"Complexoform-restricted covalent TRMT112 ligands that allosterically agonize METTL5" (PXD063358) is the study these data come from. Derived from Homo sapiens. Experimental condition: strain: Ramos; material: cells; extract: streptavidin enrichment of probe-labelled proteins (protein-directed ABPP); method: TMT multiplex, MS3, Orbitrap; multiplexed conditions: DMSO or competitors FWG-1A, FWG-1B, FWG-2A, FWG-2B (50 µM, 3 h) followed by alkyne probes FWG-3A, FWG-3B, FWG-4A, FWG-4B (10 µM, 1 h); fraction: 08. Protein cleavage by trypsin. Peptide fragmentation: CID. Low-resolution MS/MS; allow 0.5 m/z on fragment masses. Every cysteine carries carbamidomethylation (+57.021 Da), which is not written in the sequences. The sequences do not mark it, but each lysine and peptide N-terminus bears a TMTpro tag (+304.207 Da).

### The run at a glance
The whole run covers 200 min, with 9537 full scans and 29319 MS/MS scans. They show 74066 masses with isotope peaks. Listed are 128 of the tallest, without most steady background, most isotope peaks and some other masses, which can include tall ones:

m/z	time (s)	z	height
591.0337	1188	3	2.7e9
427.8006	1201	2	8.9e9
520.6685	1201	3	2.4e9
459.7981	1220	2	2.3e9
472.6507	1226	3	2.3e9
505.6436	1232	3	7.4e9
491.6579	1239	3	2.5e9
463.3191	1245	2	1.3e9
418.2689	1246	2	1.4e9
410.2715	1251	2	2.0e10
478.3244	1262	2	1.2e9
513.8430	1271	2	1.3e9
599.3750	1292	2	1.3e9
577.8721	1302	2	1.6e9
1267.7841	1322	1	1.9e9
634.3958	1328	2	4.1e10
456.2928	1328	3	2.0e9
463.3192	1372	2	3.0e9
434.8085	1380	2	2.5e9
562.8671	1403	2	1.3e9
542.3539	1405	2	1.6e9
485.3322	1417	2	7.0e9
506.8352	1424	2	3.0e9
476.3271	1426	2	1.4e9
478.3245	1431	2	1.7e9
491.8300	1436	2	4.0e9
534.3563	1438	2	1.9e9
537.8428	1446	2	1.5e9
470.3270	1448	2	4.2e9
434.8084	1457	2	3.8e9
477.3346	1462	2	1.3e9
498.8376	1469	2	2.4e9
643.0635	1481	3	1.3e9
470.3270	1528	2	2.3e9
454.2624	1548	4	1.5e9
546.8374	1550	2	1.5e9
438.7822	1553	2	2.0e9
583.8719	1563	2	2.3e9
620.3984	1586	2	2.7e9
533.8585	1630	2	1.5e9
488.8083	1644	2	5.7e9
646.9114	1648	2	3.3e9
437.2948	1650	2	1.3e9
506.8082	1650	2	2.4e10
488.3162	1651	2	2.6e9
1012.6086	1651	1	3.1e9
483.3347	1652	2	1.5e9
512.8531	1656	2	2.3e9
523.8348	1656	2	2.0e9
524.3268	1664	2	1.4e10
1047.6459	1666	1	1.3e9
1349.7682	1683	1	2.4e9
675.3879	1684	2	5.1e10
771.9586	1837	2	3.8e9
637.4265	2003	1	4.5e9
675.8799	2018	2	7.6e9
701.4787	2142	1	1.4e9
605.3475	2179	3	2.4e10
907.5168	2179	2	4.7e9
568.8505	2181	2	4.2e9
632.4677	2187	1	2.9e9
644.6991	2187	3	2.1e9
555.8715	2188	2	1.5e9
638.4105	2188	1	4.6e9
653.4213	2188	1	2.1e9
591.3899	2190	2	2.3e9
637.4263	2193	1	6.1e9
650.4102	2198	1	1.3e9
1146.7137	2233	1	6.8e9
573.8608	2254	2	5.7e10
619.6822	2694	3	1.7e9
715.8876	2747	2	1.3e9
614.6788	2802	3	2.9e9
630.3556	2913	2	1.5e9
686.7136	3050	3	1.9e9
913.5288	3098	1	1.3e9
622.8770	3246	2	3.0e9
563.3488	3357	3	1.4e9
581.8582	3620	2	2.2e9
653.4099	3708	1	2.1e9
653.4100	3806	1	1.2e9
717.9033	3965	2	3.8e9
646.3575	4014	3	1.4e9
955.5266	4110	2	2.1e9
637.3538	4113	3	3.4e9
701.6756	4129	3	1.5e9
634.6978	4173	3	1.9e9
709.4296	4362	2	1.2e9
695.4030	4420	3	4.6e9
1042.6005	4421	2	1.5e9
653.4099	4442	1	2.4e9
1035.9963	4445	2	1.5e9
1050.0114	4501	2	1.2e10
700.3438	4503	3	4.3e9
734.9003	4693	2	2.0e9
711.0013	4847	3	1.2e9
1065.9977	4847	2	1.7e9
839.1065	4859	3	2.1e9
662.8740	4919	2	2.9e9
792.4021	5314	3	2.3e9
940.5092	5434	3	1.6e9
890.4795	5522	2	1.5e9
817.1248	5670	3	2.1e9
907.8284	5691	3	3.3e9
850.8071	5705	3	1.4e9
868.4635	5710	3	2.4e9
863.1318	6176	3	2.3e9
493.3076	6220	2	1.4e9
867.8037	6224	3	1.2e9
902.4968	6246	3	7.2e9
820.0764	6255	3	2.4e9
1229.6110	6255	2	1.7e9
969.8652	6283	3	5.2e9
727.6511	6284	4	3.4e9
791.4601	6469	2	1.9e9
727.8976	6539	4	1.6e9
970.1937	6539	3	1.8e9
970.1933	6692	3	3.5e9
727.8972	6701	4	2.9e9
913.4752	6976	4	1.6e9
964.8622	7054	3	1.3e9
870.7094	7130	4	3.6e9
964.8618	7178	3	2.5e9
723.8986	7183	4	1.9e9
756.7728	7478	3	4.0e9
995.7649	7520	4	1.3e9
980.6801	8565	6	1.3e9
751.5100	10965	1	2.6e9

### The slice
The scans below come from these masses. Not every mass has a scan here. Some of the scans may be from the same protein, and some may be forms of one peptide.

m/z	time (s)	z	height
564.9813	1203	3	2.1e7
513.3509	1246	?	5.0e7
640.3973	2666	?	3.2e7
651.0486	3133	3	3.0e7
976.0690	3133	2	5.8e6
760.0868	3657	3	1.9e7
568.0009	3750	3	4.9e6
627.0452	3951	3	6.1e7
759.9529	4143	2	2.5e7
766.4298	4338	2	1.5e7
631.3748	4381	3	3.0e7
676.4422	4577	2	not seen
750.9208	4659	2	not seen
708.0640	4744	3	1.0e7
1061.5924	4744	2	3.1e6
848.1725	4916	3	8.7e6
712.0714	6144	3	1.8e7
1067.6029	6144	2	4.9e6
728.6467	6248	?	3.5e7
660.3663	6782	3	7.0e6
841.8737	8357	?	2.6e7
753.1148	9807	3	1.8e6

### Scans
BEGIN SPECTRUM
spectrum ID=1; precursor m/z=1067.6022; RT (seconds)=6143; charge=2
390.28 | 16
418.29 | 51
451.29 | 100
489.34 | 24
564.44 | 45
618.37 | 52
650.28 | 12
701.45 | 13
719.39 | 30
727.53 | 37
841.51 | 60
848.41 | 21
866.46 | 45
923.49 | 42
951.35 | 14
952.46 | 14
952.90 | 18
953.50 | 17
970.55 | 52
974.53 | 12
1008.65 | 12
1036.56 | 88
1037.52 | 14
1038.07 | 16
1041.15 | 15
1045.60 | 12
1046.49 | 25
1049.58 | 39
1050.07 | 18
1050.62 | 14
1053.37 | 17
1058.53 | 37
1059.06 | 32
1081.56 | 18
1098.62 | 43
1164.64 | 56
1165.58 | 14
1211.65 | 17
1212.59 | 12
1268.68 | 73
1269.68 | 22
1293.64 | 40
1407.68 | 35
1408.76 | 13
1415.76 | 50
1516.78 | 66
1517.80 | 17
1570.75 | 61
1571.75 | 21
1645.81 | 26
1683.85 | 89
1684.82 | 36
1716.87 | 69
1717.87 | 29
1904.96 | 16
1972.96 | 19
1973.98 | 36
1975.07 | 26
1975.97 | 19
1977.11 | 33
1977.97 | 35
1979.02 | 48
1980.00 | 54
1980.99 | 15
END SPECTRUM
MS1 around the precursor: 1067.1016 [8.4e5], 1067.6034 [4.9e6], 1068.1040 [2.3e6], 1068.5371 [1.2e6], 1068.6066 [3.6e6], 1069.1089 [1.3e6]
Suggested sequence: IAETFGLQENYIK
Match confidence: confident, 99%
From: NEDD8 ultimate buster 1 (NUB1, Q9Y5A7)
Annotated peaks: y1 = 451.29, b12 = 1683.85, b7 = 1036.56, y8 = 1268.68, y12 = 1716.87, y10 = 1516.78, b11 = 1570.75, y4 = 841.51, b8 = 1164.64, b3 = 618.37, y5 = 970.55, b1 = 418.29, y9 = 1415.76, y2 = 564.44, b5 = 866.46, y6 = 1098.62, b6 = 923.49, b9 = 1293.64, parent-H2O++ = 1058.53, y3 = 727.53, b12 13C = 1684.82, b10 = 1407.68, b4 = 719.39, y12 13C = 1717.87, y11 = 1645.81, b2 = 489.34, y8 13C = 1269.68, b11 13C = 1571.75, b5-H2O = 848.41, y6-NH3 = 1081.56, y7 = 1211.65, y5-NH3 = 953.50, y10 13C = 1517.80, a1 = 390.28, b8 13C = 1165.58, b7 13C = 1037.52, b4-H2O = 701.45, b10 13C = 1408.76, y7 13C = 1212.59

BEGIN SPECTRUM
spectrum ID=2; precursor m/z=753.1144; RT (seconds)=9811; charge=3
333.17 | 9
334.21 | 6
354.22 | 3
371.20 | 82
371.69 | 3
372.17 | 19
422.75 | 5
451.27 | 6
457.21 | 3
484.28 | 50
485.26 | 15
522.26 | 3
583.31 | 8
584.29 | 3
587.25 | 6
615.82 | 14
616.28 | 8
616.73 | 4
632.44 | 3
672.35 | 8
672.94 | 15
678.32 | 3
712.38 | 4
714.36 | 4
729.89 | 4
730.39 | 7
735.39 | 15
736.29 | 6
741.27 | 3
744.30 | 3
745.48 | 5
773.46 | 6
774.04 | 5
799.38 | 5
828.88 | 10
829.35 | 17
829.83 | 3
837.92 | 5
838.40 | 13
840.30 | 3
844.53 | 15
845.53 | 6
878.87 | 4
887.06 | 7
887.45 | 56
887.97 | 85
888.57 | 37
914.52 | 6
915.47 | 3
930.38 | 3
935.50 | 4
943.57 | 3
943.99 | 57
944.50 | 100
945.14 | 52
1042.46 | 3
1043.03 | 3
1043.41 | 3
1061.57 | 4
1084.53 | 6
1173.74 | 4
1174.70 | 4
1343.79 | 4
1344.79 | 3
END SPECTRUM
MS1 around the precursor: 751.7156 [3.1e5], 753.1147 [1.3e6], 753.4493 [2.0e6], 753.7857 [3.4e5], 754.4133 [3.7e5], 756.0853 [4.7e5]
Suggested sequence: TLLLVSELGLDSEVLPVR
Match confidence: confident, 99%
From: Protoporphyrinogen oxidase (PPOX, P50336)
Annotated peaks: b15++ = 944.50, b14++ = 887.97, y3 = 371.20, y4 = 484.28, y4 13C = 485.26, b5 = 844.53, b9++ = 615.82, b13++ = 838.40, b13-H2O++ = 828.88, b10++ = 672.35, y5 = 583.31, b5 13C = 845.53, y8 = 914.52, b12++ = 773.46, y10 = 1084.53, y7 = 799.38, b4 = 745.48, y6 = 712.38, b8 = 1173.74, b11++ = 729.89, b10 = 1343.79, b8 13C = 1174.70, b3 = 632.44, y8 13C = 915.47, y3-NH3 = 354.22, y5 13C = 584.29, b10 13C = 1344.79

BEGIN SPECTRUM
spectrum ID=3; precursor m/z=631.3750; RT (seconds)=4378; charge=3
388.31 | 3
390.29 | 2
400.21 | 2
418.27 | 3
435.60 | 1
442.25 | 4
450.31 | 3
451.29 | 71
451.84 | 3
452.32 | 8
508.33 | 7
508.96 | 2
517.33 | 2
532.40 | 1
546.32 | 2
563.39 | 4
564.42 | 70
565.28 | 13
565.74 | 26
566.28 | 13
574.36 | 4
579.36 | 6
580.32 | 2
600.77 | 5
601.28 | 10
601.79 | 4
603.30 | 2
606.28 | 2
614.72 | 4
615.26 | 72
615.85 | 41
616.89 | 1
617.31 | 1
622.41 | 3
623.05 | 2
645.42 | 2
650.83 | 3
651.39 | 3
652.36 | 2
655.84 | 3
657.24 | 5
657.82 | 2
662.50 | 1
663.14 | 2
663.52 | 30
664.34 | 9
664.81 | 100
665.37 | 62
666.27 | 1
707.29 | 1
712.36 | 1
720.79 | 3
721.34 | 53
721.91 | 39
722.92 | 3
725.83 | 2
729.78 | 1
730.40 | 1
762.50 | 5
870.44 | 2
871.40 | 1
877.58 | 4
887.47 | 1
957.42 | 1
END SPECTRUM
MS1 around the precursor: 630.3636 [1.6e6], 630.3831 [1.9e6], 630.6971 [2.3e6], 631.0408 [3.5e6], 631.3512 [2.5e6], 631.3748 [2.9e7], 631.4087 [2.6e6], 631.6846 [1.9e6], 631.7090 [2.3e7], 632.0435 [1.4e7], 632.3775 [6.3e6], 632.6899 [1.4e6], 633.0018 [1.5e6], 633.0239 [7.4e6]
Suggested sequence: HPLFSEDVVLK
Match confidence: confident, 99%
From: Sorting nexin-8 (SNX8, Q9Y5X2)
Annotated peaks: b9++ = 664.81, b8++ = 615.26, y1 = 451.29, y2 = 564.42, b10++ = 721.34, y3 = 663.52, b7++ = 565.74, y2 13C = 565.28, y3 13C = 664.34, b6++ = 508.33, y4 = 762.50, b1 = 442.25, y5 = 877.58

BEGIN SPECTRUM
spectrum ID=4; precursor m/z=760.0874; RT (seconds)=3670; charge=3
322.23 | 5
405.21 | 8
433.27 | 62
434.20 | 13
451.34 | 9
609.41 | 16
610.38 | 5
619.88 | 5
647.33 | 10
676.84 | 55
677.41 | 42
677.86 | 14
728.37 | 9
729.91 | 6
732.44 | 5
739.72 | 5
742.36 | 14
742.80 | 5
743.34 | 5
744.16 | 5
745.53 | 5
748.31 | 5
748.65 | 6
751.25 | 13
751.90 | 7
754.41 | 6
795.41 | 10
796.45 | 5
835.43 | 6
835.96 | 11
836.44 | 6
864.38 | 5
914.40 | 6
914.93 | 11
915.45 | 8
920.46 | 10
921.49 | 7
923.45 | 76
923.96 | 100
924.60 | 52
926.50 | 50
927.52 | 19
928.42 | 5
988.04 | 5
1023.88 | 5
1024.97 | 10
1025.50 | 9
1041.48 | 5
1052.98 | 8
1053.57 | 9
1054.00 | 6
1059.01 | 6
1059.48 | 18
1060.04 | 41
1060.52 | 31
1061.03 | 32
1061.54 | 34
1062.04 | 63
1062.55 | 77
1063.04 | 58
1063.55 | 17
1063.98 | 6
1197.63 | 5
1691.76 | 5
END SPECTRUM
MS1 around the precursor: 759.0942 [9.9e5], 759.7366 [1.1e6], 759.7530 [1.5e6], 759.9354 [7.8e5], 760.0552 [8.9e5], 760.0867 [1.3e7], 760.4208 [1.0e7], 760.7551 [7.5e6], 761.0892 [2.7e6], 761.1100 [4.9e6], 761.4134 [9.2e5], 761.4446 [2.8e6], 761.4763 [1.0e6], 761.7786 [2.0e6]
Suggested sequence: QPPPRPFLDMGEGTK
Match confidence: confident, 99%
From: B-cell antigen receptor complex-associated protein alpha chain (CD79A, P11912)
Annotated peaks: y14++ = 923.96, b1 = 433.27, b9++ = 676.84, y6 = 926.50, y6 13C = 927.52, y3 = 609.41, b10++ = 742.36, b1 13C = 434.20, y5 = 795.41, y1 = 451.34, a1 = 405.21, b12++ = 835.43, parent-H2O+++ = 754.41, y5 13C = 796.45, y7 = 1041.48

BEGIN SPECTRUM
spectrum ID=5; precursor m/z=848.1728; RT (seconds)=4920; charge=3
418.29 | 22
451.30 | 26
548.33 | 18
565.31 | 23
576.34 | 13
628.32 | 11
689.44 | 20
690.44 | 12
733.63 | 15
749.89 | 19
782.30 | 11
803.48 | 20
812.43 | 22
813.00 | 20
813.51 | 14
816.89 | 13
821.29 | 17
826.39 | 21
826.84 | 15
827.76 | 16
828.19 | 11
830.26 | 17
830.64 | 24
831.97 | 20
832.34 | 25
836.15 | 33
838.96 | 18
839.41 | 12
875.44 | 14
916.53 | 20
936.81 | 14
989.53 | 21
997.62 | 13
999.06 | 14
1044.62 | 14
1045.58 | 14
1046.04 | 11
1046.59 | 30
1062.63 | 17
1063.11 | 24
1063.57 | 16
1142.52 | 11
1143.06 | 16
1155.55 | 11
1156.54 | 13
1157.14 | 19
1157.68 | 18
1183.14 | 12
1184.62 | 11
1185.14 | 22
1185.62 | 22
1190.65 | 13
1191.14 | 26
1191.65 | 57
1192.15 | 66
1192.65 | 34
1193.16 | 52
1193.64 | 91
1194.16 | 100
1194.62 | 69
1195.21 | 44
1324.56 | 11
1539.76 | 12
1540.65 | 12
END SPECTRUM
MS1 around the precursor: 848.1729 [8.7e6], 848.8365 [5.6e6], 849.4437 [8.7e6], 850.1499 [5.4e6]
Suggested sequence: ISALNLQIEEEKNK picked at isotope +1
Match confidence: confident, 99%
From: Synaptonemal complex central element protein 1 (SYCE1, Q8N0S2)
Annotated peaks: b13++ = 1046.59, y1 = 451.30, y13++ = 1063.11, y2 = 565.31, b1 = 418.29, b12++ = 989.53, b6 = 916.53, b5 = 803.48, b4 = 689.44, y7++ = 749.89, a3 or y2-NH3 = 548.33, b8 = 1157.68, b7 = 1044.62, y3 = 997.62, b3 = 576.34, b4 13C = 690.44, y5++ = 628.32

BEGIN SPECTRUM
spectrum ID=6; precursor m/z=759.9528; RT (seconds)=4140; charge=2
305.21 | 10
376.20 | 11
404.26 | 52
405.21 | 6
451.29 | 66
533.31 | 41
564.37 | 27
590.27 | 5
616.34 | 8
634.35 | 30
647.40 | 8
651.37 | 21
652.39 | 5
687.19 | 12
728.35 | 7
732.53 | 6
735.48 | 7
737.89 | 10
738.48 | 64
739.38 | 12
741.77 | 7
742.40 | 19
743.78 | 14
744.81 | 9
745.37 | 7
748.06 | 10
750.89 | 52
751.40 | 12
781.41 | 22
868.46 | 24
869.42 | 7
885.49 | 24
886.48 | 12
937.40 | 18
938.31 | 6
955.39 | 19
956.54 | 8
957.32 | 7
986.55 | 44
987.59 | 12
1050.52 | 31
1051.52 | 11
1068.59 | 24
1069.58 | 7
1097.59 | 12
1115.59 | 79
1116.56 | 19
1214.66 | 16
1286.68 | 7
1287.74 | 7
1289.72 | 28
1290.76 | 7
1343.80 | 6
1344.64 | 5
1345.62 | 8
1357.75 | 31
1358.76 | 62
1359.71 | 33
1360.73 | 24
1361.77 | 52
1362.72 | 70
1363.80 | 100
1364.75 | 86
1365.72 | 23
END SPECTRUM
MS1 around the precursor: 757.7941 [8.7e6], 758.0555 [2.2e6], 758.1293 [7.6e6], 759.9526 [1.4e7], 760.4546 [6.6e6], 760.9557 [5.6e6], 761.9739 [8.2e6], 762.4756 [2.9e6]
Suggested sequence: VETFSSLK
Match confidence: confident, 99%
From: Zinc finger C3HC-type protein 1 (ZC3HC1, Q86WB0)
Annotated peaks: y7 = 1115.59, y1 = 451.29, y4 = 738.48, parent-H2O++ = 750.89, b1 = 404.26, y6 = 986.55, b2 = 533.31, b7-H2O = 1050.52, b3 = 634.35, y2 = 564.37, b5 = 868.46, b7 = 1068.59, y5 = 885.49, b4 = 781.41, y3 = 651.37, y7 13C = 1116.56, b6 = 955.39, b6-H2O = 937.40, y5 13C = 886.48, y7-H2O = 1097.59, y4 13C = 739.38, y6 13C = 987.59, b7-H2O 13C = 1051.52, a1 = 376.20, b3-H2O = 616.34, b6 13C = 956.54, b5 13C = 869.42, b7 13C = 1069.58, b6-H2O 13C = 938.31, b1 13C = 405.21, y3 13C = 652.39

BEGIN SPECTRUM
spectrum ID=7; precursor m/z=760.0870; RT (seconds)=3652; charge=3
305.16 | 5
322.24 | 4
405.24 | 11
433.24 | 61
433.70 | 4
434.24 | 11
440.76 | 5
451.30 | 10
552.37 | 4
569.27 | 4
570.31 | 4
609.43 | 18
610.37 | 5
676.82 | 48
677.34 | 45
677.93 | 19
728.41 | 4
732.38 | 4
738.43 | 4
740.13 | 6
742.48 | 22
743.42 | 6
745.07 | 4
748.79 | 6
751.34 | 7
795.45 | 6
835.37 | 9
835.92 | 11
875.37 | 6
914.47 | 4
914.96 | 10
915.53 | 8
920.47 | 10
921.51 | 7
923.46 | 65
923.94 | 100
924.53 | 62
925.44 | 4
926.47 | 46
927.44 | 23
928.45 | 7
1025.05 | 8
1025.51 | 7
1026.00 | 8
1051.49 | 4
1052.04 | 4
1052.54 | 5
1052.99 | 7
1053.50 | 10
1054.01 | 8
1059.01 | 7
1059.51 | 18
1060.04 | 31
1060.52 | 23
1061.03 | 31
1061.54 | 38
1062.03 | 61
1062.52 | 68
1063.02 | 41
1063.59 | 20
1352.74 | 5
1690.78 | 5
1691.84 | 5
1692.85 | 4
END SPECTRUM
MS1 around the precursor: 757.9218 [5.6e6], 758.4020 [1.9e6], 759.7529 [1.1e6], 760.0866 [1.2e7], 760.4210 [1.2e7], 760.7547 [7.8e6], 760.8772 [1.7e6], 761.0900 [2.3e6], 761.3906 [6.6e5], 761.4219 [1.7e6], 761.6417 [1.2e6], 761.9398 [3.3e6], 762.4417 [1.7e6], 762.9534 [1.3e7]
The same precursor as scan 4 and at about the same time. Recurring here: that scan's b9++, b10++, b12++, y1, y3, y5, y6 and y14++.
Suggested sequence: QPPPRPFLDMGEGTK
Match confidence: confident, 99%
From: B-cell antigen receptor complex-associated protein alpha chain (CD79A, P11912)
Annotated peaks: y14++ = 923.94, b1 = 433.24, b9++ = 676.82, y6 = 926.47, y6 13C = 927.44, b10++ = 742.48, y3 = 609.43, a1 = 405.24, b12++ = 835.92, y1 = 451.30, y5 = 795.45, b9 = 1352.74, b5++ = 440.76, y3++ = 305.16, y4 = 738.43, y2 = 552.37

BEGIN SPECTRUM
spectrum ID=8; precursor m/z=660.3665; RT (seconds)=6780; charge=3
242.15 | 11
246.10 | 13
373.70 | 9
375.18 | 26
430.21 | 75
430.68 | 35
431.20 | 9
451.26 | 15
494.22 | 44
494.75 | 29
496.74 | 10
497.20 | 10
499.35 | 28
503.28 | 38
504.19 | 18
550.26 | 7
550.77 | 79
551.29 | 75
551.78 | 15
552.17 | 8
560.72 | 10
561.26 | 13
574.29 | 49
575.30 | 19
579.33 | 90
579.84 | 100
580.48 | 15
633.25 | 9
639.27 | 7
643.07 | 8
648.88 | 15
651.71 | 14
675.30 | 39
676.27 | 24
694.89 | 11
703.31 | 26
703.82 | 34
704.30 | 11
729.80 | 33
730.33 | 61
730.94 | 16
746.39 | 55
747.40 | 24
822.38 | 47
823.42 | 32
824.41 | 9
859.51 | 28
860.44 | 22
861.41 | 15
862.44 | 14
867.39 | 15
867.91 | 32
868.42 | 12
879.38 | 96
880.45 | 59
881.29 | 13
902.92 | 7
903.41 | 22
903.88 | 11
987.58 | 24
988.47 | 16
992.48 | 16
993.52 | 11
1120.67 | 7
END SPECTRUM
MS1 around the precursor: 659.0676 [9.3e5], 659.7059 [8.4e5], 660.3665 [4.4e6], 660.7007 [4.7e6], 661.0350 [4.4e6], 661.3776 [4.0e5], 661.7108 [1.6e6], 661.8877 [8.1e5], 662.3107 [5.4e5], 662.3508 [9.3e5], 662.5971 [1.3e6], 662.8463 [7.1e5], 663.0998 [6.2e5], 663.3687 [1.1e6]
Suggested sequence: VDNLLQLGFTAQEAR
Match confidence: confident, 99%
From: NEDD8 ultimate buster 1 (NUB1, Q9Y5A7)
Annotated peaks: b8++ = 579.84, y8 = 879.38, b7++ = 550.77, y8 13C = 880.45, b4 = 746.39, y5 = 574.29, y7 = 822.38, y6 = 675.30, y4 = 503.28, b10++ = 703.82, b13++ = 867.91, b5 = 859.51, y3 = 375.18, b6 = 987.58, b4 13C = 747.40, y5 13C = 575.30, y9 = 992.48, b6 13C = 988.47, y2 = 246.10, y10++ = 561.26, y9 13C = 993.52, y9++ = 497.20, b3 = 633.25, b14++ = 902.92, y10 = 1120.67

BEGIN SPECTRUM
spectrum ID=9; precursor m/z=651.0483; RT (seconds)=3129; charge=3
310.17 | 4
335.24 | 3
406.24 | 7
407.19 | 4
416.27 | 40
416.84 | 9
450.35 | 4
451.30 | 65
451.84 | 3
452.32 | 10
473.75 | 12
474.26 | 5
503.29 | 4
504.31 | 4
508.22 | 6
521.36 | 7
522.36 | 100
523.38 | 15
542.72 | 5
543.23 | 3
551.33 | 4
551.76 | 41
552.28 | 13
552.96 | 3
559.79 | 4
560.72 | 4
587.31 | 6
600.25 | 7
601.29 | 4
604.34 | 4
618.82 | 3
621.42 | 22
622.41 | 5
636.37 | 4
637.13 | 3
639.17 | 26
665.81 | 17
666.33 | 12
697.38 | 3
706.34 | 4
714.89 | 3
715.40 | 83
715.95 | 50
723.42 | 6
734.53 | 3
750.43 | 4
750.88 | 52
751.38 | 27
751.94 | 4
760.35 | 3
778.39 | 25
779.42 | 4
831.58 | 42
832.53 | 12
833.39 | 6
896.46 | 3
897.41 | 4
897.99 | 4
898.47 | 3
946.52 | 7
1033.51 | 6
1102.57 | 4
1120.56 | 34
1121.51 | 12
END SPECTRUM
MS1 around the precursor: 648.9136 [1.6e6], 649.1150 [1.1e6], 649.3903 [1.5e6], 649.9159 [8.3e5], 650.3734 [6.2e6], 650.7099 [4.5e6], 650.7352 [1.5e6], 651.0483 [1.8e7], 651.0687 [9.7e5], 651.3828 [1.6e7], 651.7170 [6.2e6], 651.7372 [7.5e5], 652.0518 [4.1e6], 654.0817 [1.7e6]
Suggested sequence: TPTSSPASSPLVAK
Match confidence: confident, 99%
From: Ribosomal RNA processing protein 1 homolog B (RRP1B, Q14684)
Annotated peaks: y2 = 522.36, b12++ = 715.40, y1 = 451.30, b13++ = 750.88, y5 = 831.58, b9-H2O++ = 551.76, y5++ = 416.27, b9 = 1120.56, b5 = 778.39, y3 = 621.42, b11++ = 665.81, y2 13C = 523.38, b7++ = 473.75, y5 13C = 832.53, b9 13C = 1121.51, b7 = 946.52, b1 = 406.24, b8 = 1033.51, y3 13C = 622.41, b5 13C = 779.42, b3 = 604.34, b9-H2O = 1102.57, y4 = 734.53

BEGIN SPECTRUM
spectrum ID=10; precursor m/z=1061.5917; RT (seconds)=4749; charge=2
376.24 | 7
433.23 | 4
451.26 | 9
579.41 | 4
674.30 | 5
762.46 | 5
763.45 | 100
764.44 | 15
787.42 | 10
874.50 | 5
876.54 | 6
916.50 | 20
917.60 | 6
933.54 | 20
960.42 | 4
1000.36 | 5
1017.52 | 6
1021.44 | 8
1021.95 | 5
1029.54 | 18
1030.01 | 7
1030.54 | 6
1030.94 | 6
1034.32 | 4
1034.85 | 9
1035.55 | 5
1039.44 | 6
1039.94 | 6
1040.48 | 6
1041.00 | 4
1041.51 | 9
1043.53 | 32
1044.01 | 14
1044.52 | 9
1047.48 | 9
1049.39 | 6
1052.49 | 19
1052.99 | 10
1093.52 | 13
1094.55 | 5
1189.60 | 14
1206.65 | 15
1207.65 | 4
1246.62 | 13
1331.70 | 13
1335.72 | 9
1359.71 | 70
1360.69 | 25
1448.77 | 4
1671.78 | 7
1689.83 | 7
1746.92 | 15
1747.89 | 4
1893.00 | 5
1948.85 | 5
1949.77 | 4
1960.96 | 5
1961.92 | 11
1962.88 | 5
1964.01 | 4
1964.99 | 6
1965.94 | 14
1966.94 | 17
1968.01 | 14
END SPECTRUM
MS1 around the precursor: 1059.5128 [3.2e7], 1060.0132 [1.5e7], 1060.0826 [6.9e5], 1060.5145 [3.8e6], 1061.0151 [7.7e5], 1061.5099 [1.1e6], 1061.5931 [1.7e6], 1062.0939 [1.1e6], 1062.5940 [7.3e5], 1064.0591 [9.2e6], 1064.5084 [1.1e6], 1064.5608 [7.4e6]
Suggested sequence: AGPGSLELCGLPSQK
Match confidence: confident, 99%
From: Ribosomal RNA processing protein 1 homolog B (RRP1B, Q14684)
Annotated peaks: y4 = 763.45, b11 = 1359.71, b11 13C = 1360.69, y6 = 933.54, b7 = 916.50, parent-H2O++ = 1052.49, b8 = 1029.54, y4 13C = 764.44, y14 = 1746.92, y8 = 1206.65, b9 = 1189.60, y7 = 1093.52, a11 = 1331.70, b10 = 1246.62, b6 = 787.42, y1 = 451.26, y9 = 1335.72, b14 = 1671.78, y13 = 1689.83, b1 = 376.24, b7 13C = 917.60, y5 = 876.54, y7 13C = 1094.55, b5 = 674.30, y14 13C = 1747.89, y10 = 1448.77, y8 13C = 1207.65, y2 = 579.41, b2 = 433.23

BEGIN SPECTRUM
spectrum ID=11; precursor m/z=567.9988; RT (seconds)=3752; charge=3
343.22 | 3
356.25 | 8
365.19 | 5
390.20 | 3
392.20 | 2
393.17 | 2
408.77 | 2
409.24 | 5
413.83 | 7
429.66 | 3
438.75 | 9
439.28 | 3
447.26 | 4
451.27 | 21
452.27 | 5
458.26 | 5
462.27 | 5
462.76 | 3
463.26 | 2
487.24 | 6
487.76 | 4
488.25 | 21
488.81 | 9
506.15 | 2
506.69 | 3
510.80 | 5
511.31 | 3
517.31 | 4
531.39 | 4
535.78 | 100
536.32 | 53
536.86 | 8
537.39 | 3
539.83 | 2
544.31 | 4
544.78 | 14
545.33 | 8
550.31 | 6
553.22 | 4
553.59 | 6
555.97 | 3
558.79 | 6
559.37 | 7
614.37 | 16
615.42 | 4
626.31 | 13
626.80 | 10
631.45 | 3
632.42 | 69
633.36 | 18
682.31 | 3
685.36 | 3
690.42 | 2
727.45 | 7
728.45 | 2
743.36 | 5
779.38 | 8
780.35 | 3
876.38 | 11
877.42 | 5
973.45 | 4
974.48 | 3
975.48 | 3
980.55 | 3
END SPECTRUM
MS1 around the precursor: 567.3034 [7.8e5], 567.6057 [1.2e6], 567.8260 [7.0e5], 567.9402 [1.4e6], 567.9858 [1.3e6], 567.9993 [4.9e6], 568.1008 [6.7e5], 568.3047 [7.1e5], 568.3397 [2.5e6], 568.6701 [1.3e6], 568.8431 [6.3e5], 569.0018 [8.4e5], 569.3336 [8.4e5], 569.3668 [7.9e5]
Suggested sequence: LITPPPPPPSPER
Match confidence: confident, 99%
From: Proline-rich protein 11 (PRR11, Q96HE9)
Annotated peaks: y10++ = 535.78, b3 = 632.42, y4 = 488.25, b3 13C = 633.36, b3-H2O = 614.37, y8 = 876.38, y8++ = 438.75, y7 = 779.38, y8 13C = 877.42, b3-H2O 13C = 615.42, y9 = 973.45, b2 = 531.39, y7 13C = 780.35, y6 = 682.31, y9 13C = 974.48

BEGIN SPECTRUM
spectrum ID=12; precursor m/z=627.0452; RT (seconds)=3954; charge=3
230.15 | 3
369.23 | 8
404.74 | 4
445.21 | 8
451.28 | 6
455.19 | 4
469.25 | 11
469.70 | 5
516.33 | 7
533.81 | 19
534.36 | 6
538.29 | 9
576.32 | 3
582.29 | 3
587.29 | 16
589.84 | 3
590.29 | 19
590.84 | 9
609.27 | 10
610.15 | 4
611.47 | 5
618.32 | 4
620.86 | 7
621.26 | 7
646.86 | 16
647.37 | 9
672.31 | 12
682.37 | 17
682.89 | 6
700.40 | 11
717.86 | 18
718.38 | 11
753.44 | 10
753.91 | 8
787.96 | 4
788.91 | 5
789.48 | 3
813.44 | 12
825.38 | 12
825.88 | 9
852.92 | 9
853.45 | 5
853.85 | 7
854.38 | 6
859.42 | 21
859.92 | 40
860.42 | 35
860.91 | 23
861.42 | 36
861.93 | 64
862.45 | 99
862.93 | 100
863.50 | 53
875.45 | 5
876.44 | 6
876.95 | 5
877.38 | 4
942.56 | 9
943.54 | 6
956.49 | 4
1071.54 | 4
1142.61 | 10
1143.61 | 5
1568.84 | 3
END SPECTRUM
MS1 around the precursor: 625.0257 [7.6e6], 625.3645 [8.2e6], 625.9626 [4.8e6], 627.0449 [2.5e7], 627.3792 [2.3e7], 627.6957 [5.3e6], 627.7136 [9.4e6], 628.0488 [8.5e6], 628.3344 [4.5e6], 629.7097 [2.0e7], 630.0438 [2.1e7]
Suggested sequence: KAEELLAAAAQR
Match confidence: confident, 99%
From: Synaptonemal complex central element protein 1 (SYCE1, Q8N0S2)
Annotated peaks: b5++ = 590.29, b4++ = 533.81, b8++ = 717.86, b7++ = 682.37, b6++ = 646.86, y6 = 587.29, y8 = 813.44, b3++ = 469.25, y7 = 700.40, b9++ = 753.44, y11 = 1142.61, b11++ = 852.92, y9 = 942.56, b1++ = 369.23, y4 = 445.21, parent-H2O+++ = 621.26, y5 = 516.33, y9 13C = 943.54, b10++ = 788.91, y11 13C = 1143.61, b2++ = 404.74, y10 = 1071.54

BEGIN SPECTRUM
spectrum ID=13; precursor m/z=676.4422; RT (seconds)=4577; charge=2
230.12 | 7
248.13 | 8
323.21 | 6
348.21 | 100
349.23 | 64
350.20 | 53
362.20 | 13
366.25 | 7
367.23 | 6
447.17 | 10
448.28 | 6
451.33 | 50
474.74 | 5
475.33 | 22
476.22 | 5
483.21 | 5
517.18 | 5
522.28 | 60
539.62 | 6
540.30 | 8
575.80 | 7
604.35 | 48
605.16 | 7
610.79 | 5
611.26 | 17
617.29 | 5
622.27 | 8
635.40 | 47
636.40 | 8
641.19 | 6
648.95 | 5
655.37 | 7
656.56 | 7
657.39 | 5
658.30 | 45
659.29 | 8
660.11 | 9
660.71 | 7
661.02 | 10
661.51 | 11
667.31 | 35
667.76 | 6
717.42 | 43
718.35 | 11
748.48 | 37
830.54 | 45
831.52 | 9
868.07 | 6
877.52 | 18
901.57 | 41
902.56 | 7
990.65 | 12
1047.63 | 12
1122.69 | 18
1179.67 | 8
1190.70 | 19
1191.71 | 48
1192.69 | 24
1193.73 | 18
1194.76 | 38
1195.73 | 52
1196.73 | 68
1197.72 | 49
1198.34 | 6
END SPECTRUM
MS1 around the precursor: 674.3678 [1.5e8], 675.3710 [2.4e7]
Suggested sequence: GLEILAK
Match confidence: confident, 99%
From: NEDD8 ultimate buster 1 (NUB1, Q9Y5A7)
Annotated peaks: y2 = 522.28, y1 = 451.33, b3 = 604.35, y3 = 635.40, b5 = 830.54, b4 = 717.42, b6 = 901.57, y4 = 748.48, parent-H2O++ = 667.31, b2 = 475.33, y5 = 877.52, b1 = 362.20, y6 = 990.65, b4 13C = 718.35, a2 = 447.17, b5 13C = 831.52, y3 13C = 636.40, b6 13C = 902.56, b3 13C = 605.16, b2 13C = 476.22

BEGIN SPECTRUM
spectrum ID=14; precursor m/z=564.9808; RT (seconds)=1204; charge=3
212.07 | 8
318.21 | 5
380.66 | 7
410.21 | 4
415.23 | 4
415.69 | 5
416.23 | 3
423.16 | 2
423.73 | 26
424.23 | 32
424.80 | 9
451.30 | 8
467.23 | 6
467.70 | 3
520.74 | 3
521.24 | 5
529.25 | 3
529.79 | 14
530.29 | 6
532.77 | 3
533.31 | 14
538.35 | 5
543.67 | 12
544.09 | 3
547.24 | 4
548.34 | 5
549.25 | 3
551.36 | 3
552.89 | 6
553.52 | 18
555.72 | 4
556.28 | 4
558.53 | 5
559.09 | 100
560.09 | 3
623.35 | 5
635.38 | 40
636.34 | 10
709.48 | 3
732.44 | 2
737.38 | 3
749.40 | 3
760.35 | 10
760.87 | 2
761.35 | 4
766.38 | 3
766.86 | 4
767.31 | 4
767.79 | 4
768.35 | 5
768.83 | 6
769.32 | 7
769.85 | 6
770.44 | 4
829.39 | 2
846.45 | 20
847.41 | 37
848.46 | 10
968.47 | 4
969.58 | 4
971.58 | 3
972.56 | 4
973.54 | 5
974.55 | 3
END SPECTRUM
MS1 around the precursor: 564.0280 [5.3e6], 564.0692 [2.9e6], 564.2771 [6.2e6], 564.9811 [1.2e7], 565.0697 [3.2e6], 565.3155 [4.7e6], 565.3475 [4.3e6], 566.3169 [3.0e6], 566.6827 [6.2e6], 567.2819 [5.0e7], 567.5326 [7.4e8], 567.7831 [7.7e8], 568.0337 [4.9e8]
Suggested sequence: GFNHSPNPSK
Match confidence: confident, 99%
From: Zinc finger protein 195 (ZNF195, O14628)
Annotated peaks: parent-H2O+++ = 559.09, y3 = 635.38, b5 = 847.41, y5++ = 423.73, y5 = 846.45, b7++ = 529.79, b4 = 760.35, y3 13C = 636.34, b5 13C = 848.46, y1 = 451.30, y6++ = 467.23, b3 = 623.35, y2 = 538.35, y4 = 749.40

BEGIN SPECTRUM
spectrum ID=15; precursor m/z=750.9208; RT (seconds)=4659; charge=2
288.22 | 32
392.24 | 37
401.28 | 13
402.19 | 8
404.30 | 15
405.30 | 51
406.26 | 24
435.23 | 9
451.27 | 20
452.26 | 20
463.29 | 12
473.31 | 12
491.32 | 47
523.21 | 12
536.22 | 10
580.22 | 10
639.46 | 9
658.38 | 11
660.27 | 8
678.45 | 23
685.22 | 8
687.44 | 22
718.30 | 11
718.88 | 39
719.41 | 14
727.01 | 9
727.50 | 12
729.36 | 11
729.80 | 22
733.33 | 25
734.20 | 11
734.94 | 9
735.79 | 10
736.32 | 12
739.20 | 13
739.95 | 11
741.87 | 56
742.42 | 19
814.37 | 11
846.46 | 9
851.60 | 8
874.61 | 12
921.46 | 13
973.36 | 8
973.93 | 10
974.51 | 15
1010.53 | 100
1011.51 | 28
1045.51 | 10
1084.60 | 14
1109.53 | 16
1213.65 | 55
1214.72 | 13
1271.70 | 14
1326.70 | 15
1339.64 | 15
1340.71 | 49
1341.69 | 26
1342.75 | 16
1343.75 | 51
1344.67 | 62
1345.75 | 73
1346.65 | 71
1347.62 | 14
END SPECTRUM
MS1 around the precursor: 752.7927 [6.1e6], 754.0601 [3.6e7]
Suggested sequence: SVPVSFYEIR
Match confidence: confident, 99%
From: Rho guanine nucleotide exchange factor 18 (ARHGEF18, Q6ZSZ5)
Annotated peaks: y8 = 1010.53, parent-H2O++ = 741.87, b8 = 1213.65, b2 = 491.32, b1 = 392.24, y2 = 288.22, y8 13C = 1011.51, b4 = 687.44, y9 = 1109.53, b9 = 1326.70, b7 = 1084.60, b8 13C = 1214.72, b6 = 921.46, b2-H2O = 473.31, a2 = 463.29, y5 = 727.50, y6 = 814.37, y4 = 580.22

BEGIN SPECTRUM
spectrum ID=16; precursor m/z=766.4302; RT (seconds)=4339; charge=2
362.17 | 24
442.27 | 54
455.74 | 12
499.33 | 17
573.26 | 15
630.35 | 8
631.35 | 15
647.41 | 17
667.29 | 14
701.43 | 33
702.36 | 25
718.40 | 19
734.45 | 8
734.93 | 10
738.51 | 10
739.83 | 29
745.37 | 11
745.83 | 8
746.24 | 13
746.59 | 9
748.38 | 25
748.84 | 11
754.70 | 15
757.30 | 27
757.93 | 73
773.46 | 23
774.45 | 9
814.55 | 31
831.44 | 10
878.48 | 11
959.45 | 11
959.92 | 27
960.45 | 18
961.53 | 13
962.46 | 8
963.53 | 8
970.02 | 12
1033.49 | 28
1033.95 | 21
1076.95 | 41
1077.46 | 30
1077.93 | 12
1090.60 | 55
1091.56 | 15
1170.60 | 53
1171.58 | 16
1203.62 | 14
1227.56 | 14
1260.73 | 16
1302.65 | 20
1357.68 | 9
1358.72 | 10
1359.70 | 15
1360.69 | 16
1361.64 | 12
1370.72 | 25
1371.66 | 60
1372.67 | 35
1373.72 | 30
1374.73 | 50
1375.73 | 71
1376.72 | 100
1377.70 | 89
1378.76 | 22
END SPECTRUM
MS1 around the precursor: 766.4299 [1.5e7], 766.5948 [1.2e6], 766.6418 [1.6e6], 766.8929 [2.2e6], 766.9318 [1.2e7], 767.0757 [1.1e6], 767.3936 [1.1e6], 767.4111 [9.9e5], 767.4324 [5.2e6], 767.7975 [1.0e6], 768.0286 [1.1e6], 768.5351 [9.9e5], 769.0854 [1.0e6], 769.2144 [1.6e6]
Suggested sequence: GPNGAIFELGPR
Match confidence: confident, 99%
From: Protoporphyrinogen oxidase (PPOX, P50336)
Annotated peaks: b8 = 1090.60, y4 = 442.27, y11 = 1170.60, b5 = 701.43, b6 = 814.55, parent-H2O++ = 757.30, b1 = 362.17, y6 = 718.40, y11 13C = 1171.58, b10 = 1260.73, b3 = 573.26, b8 13C = 1091.56, b9 = 1203.62, y9 = 959.45, y7 = 831.44, b11 = 1357.68, b4 = 630.35

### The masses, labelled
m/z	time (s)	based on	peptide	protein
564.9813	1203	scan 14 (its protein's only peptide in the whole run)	GFNHSPNPSK	ZNF195 (rests on one peptide)
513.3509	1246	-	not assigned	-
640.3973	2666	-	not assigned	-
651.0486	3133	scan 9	TPTSSPASSPLVAK	RRP1B
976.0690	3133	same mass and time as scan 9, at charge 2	TPTSSPASSPLVAK	RRP1B
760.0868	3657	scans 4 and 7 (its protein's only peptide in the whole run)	QPPPRPFLDMGEGTK	CD79A (rests on one peptide)
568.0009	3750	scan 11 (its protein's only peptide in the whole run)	LITPPPPPPSPER	PRR11 (rests on one peptide)
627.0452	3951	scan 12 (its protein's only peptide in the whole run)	KAEELLAAAAQR	SYCE1 (rests on one peptide)
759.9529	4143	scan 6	VETFSSLK	ZC3HC1
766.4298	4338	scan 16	GPNGAIFELGPR	PPOX
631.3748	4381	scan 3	HPLFSEDVVLK	SNX8
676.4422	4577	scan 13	GLEILAK	NUB1
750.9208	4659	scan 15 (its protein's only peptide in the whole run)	SVPVSFYEIR	ARHGEF18 (rests on one peptide)
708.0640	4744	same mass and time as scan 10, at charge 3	AGPGSLELCGLPSQK	RRP1B
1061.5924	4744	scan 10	AGPGSLELCGLPSQK	RRP1B
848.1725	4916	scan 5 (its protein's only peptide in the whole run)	ISALNLQIEEEKNK picked at isotope +1	SYCE1 (rests on one peptide)
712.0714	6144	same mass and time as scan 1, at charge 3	IAETFGLQENYIK	NUB1
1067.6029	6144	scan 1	IAETFGLQENYIK	NUB1
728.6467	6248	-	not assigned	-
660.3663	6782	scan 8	VDNLLQLGFTAQEAR	NUB1
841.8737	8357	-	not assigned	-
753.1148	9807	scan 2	TLLLVSELGLDSEVLPVR	PPOX

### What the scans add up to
- Scans 1, 8 and 13: 3 peptides of NEDD8 ultimate buster 1 (NUB1, Q9Y5A7). These scans cover residues 116-128, 192-198 and 380-394 of its 615 residues.
- Scans 2 and 16: 2 peptides of Protoporphyrinogen oxidase (PPOX, P50336). These scans cover residues 48-59 and 71-88 of its 477 residues.
- Scans 5 and 12: 2 peptides of Synaptonemal complex central element protein 1 (SYCE1, Q8N0S2). These scans cover residues 137-150 and 249-260 of its 351 residues.
- Scans 9 and 10: 2 peptides of Ribosomal RNA processing protein 1 homolog B (RRP1B, Q14684). These scans cover residues 575-589 and 728-741 of its 758 residues.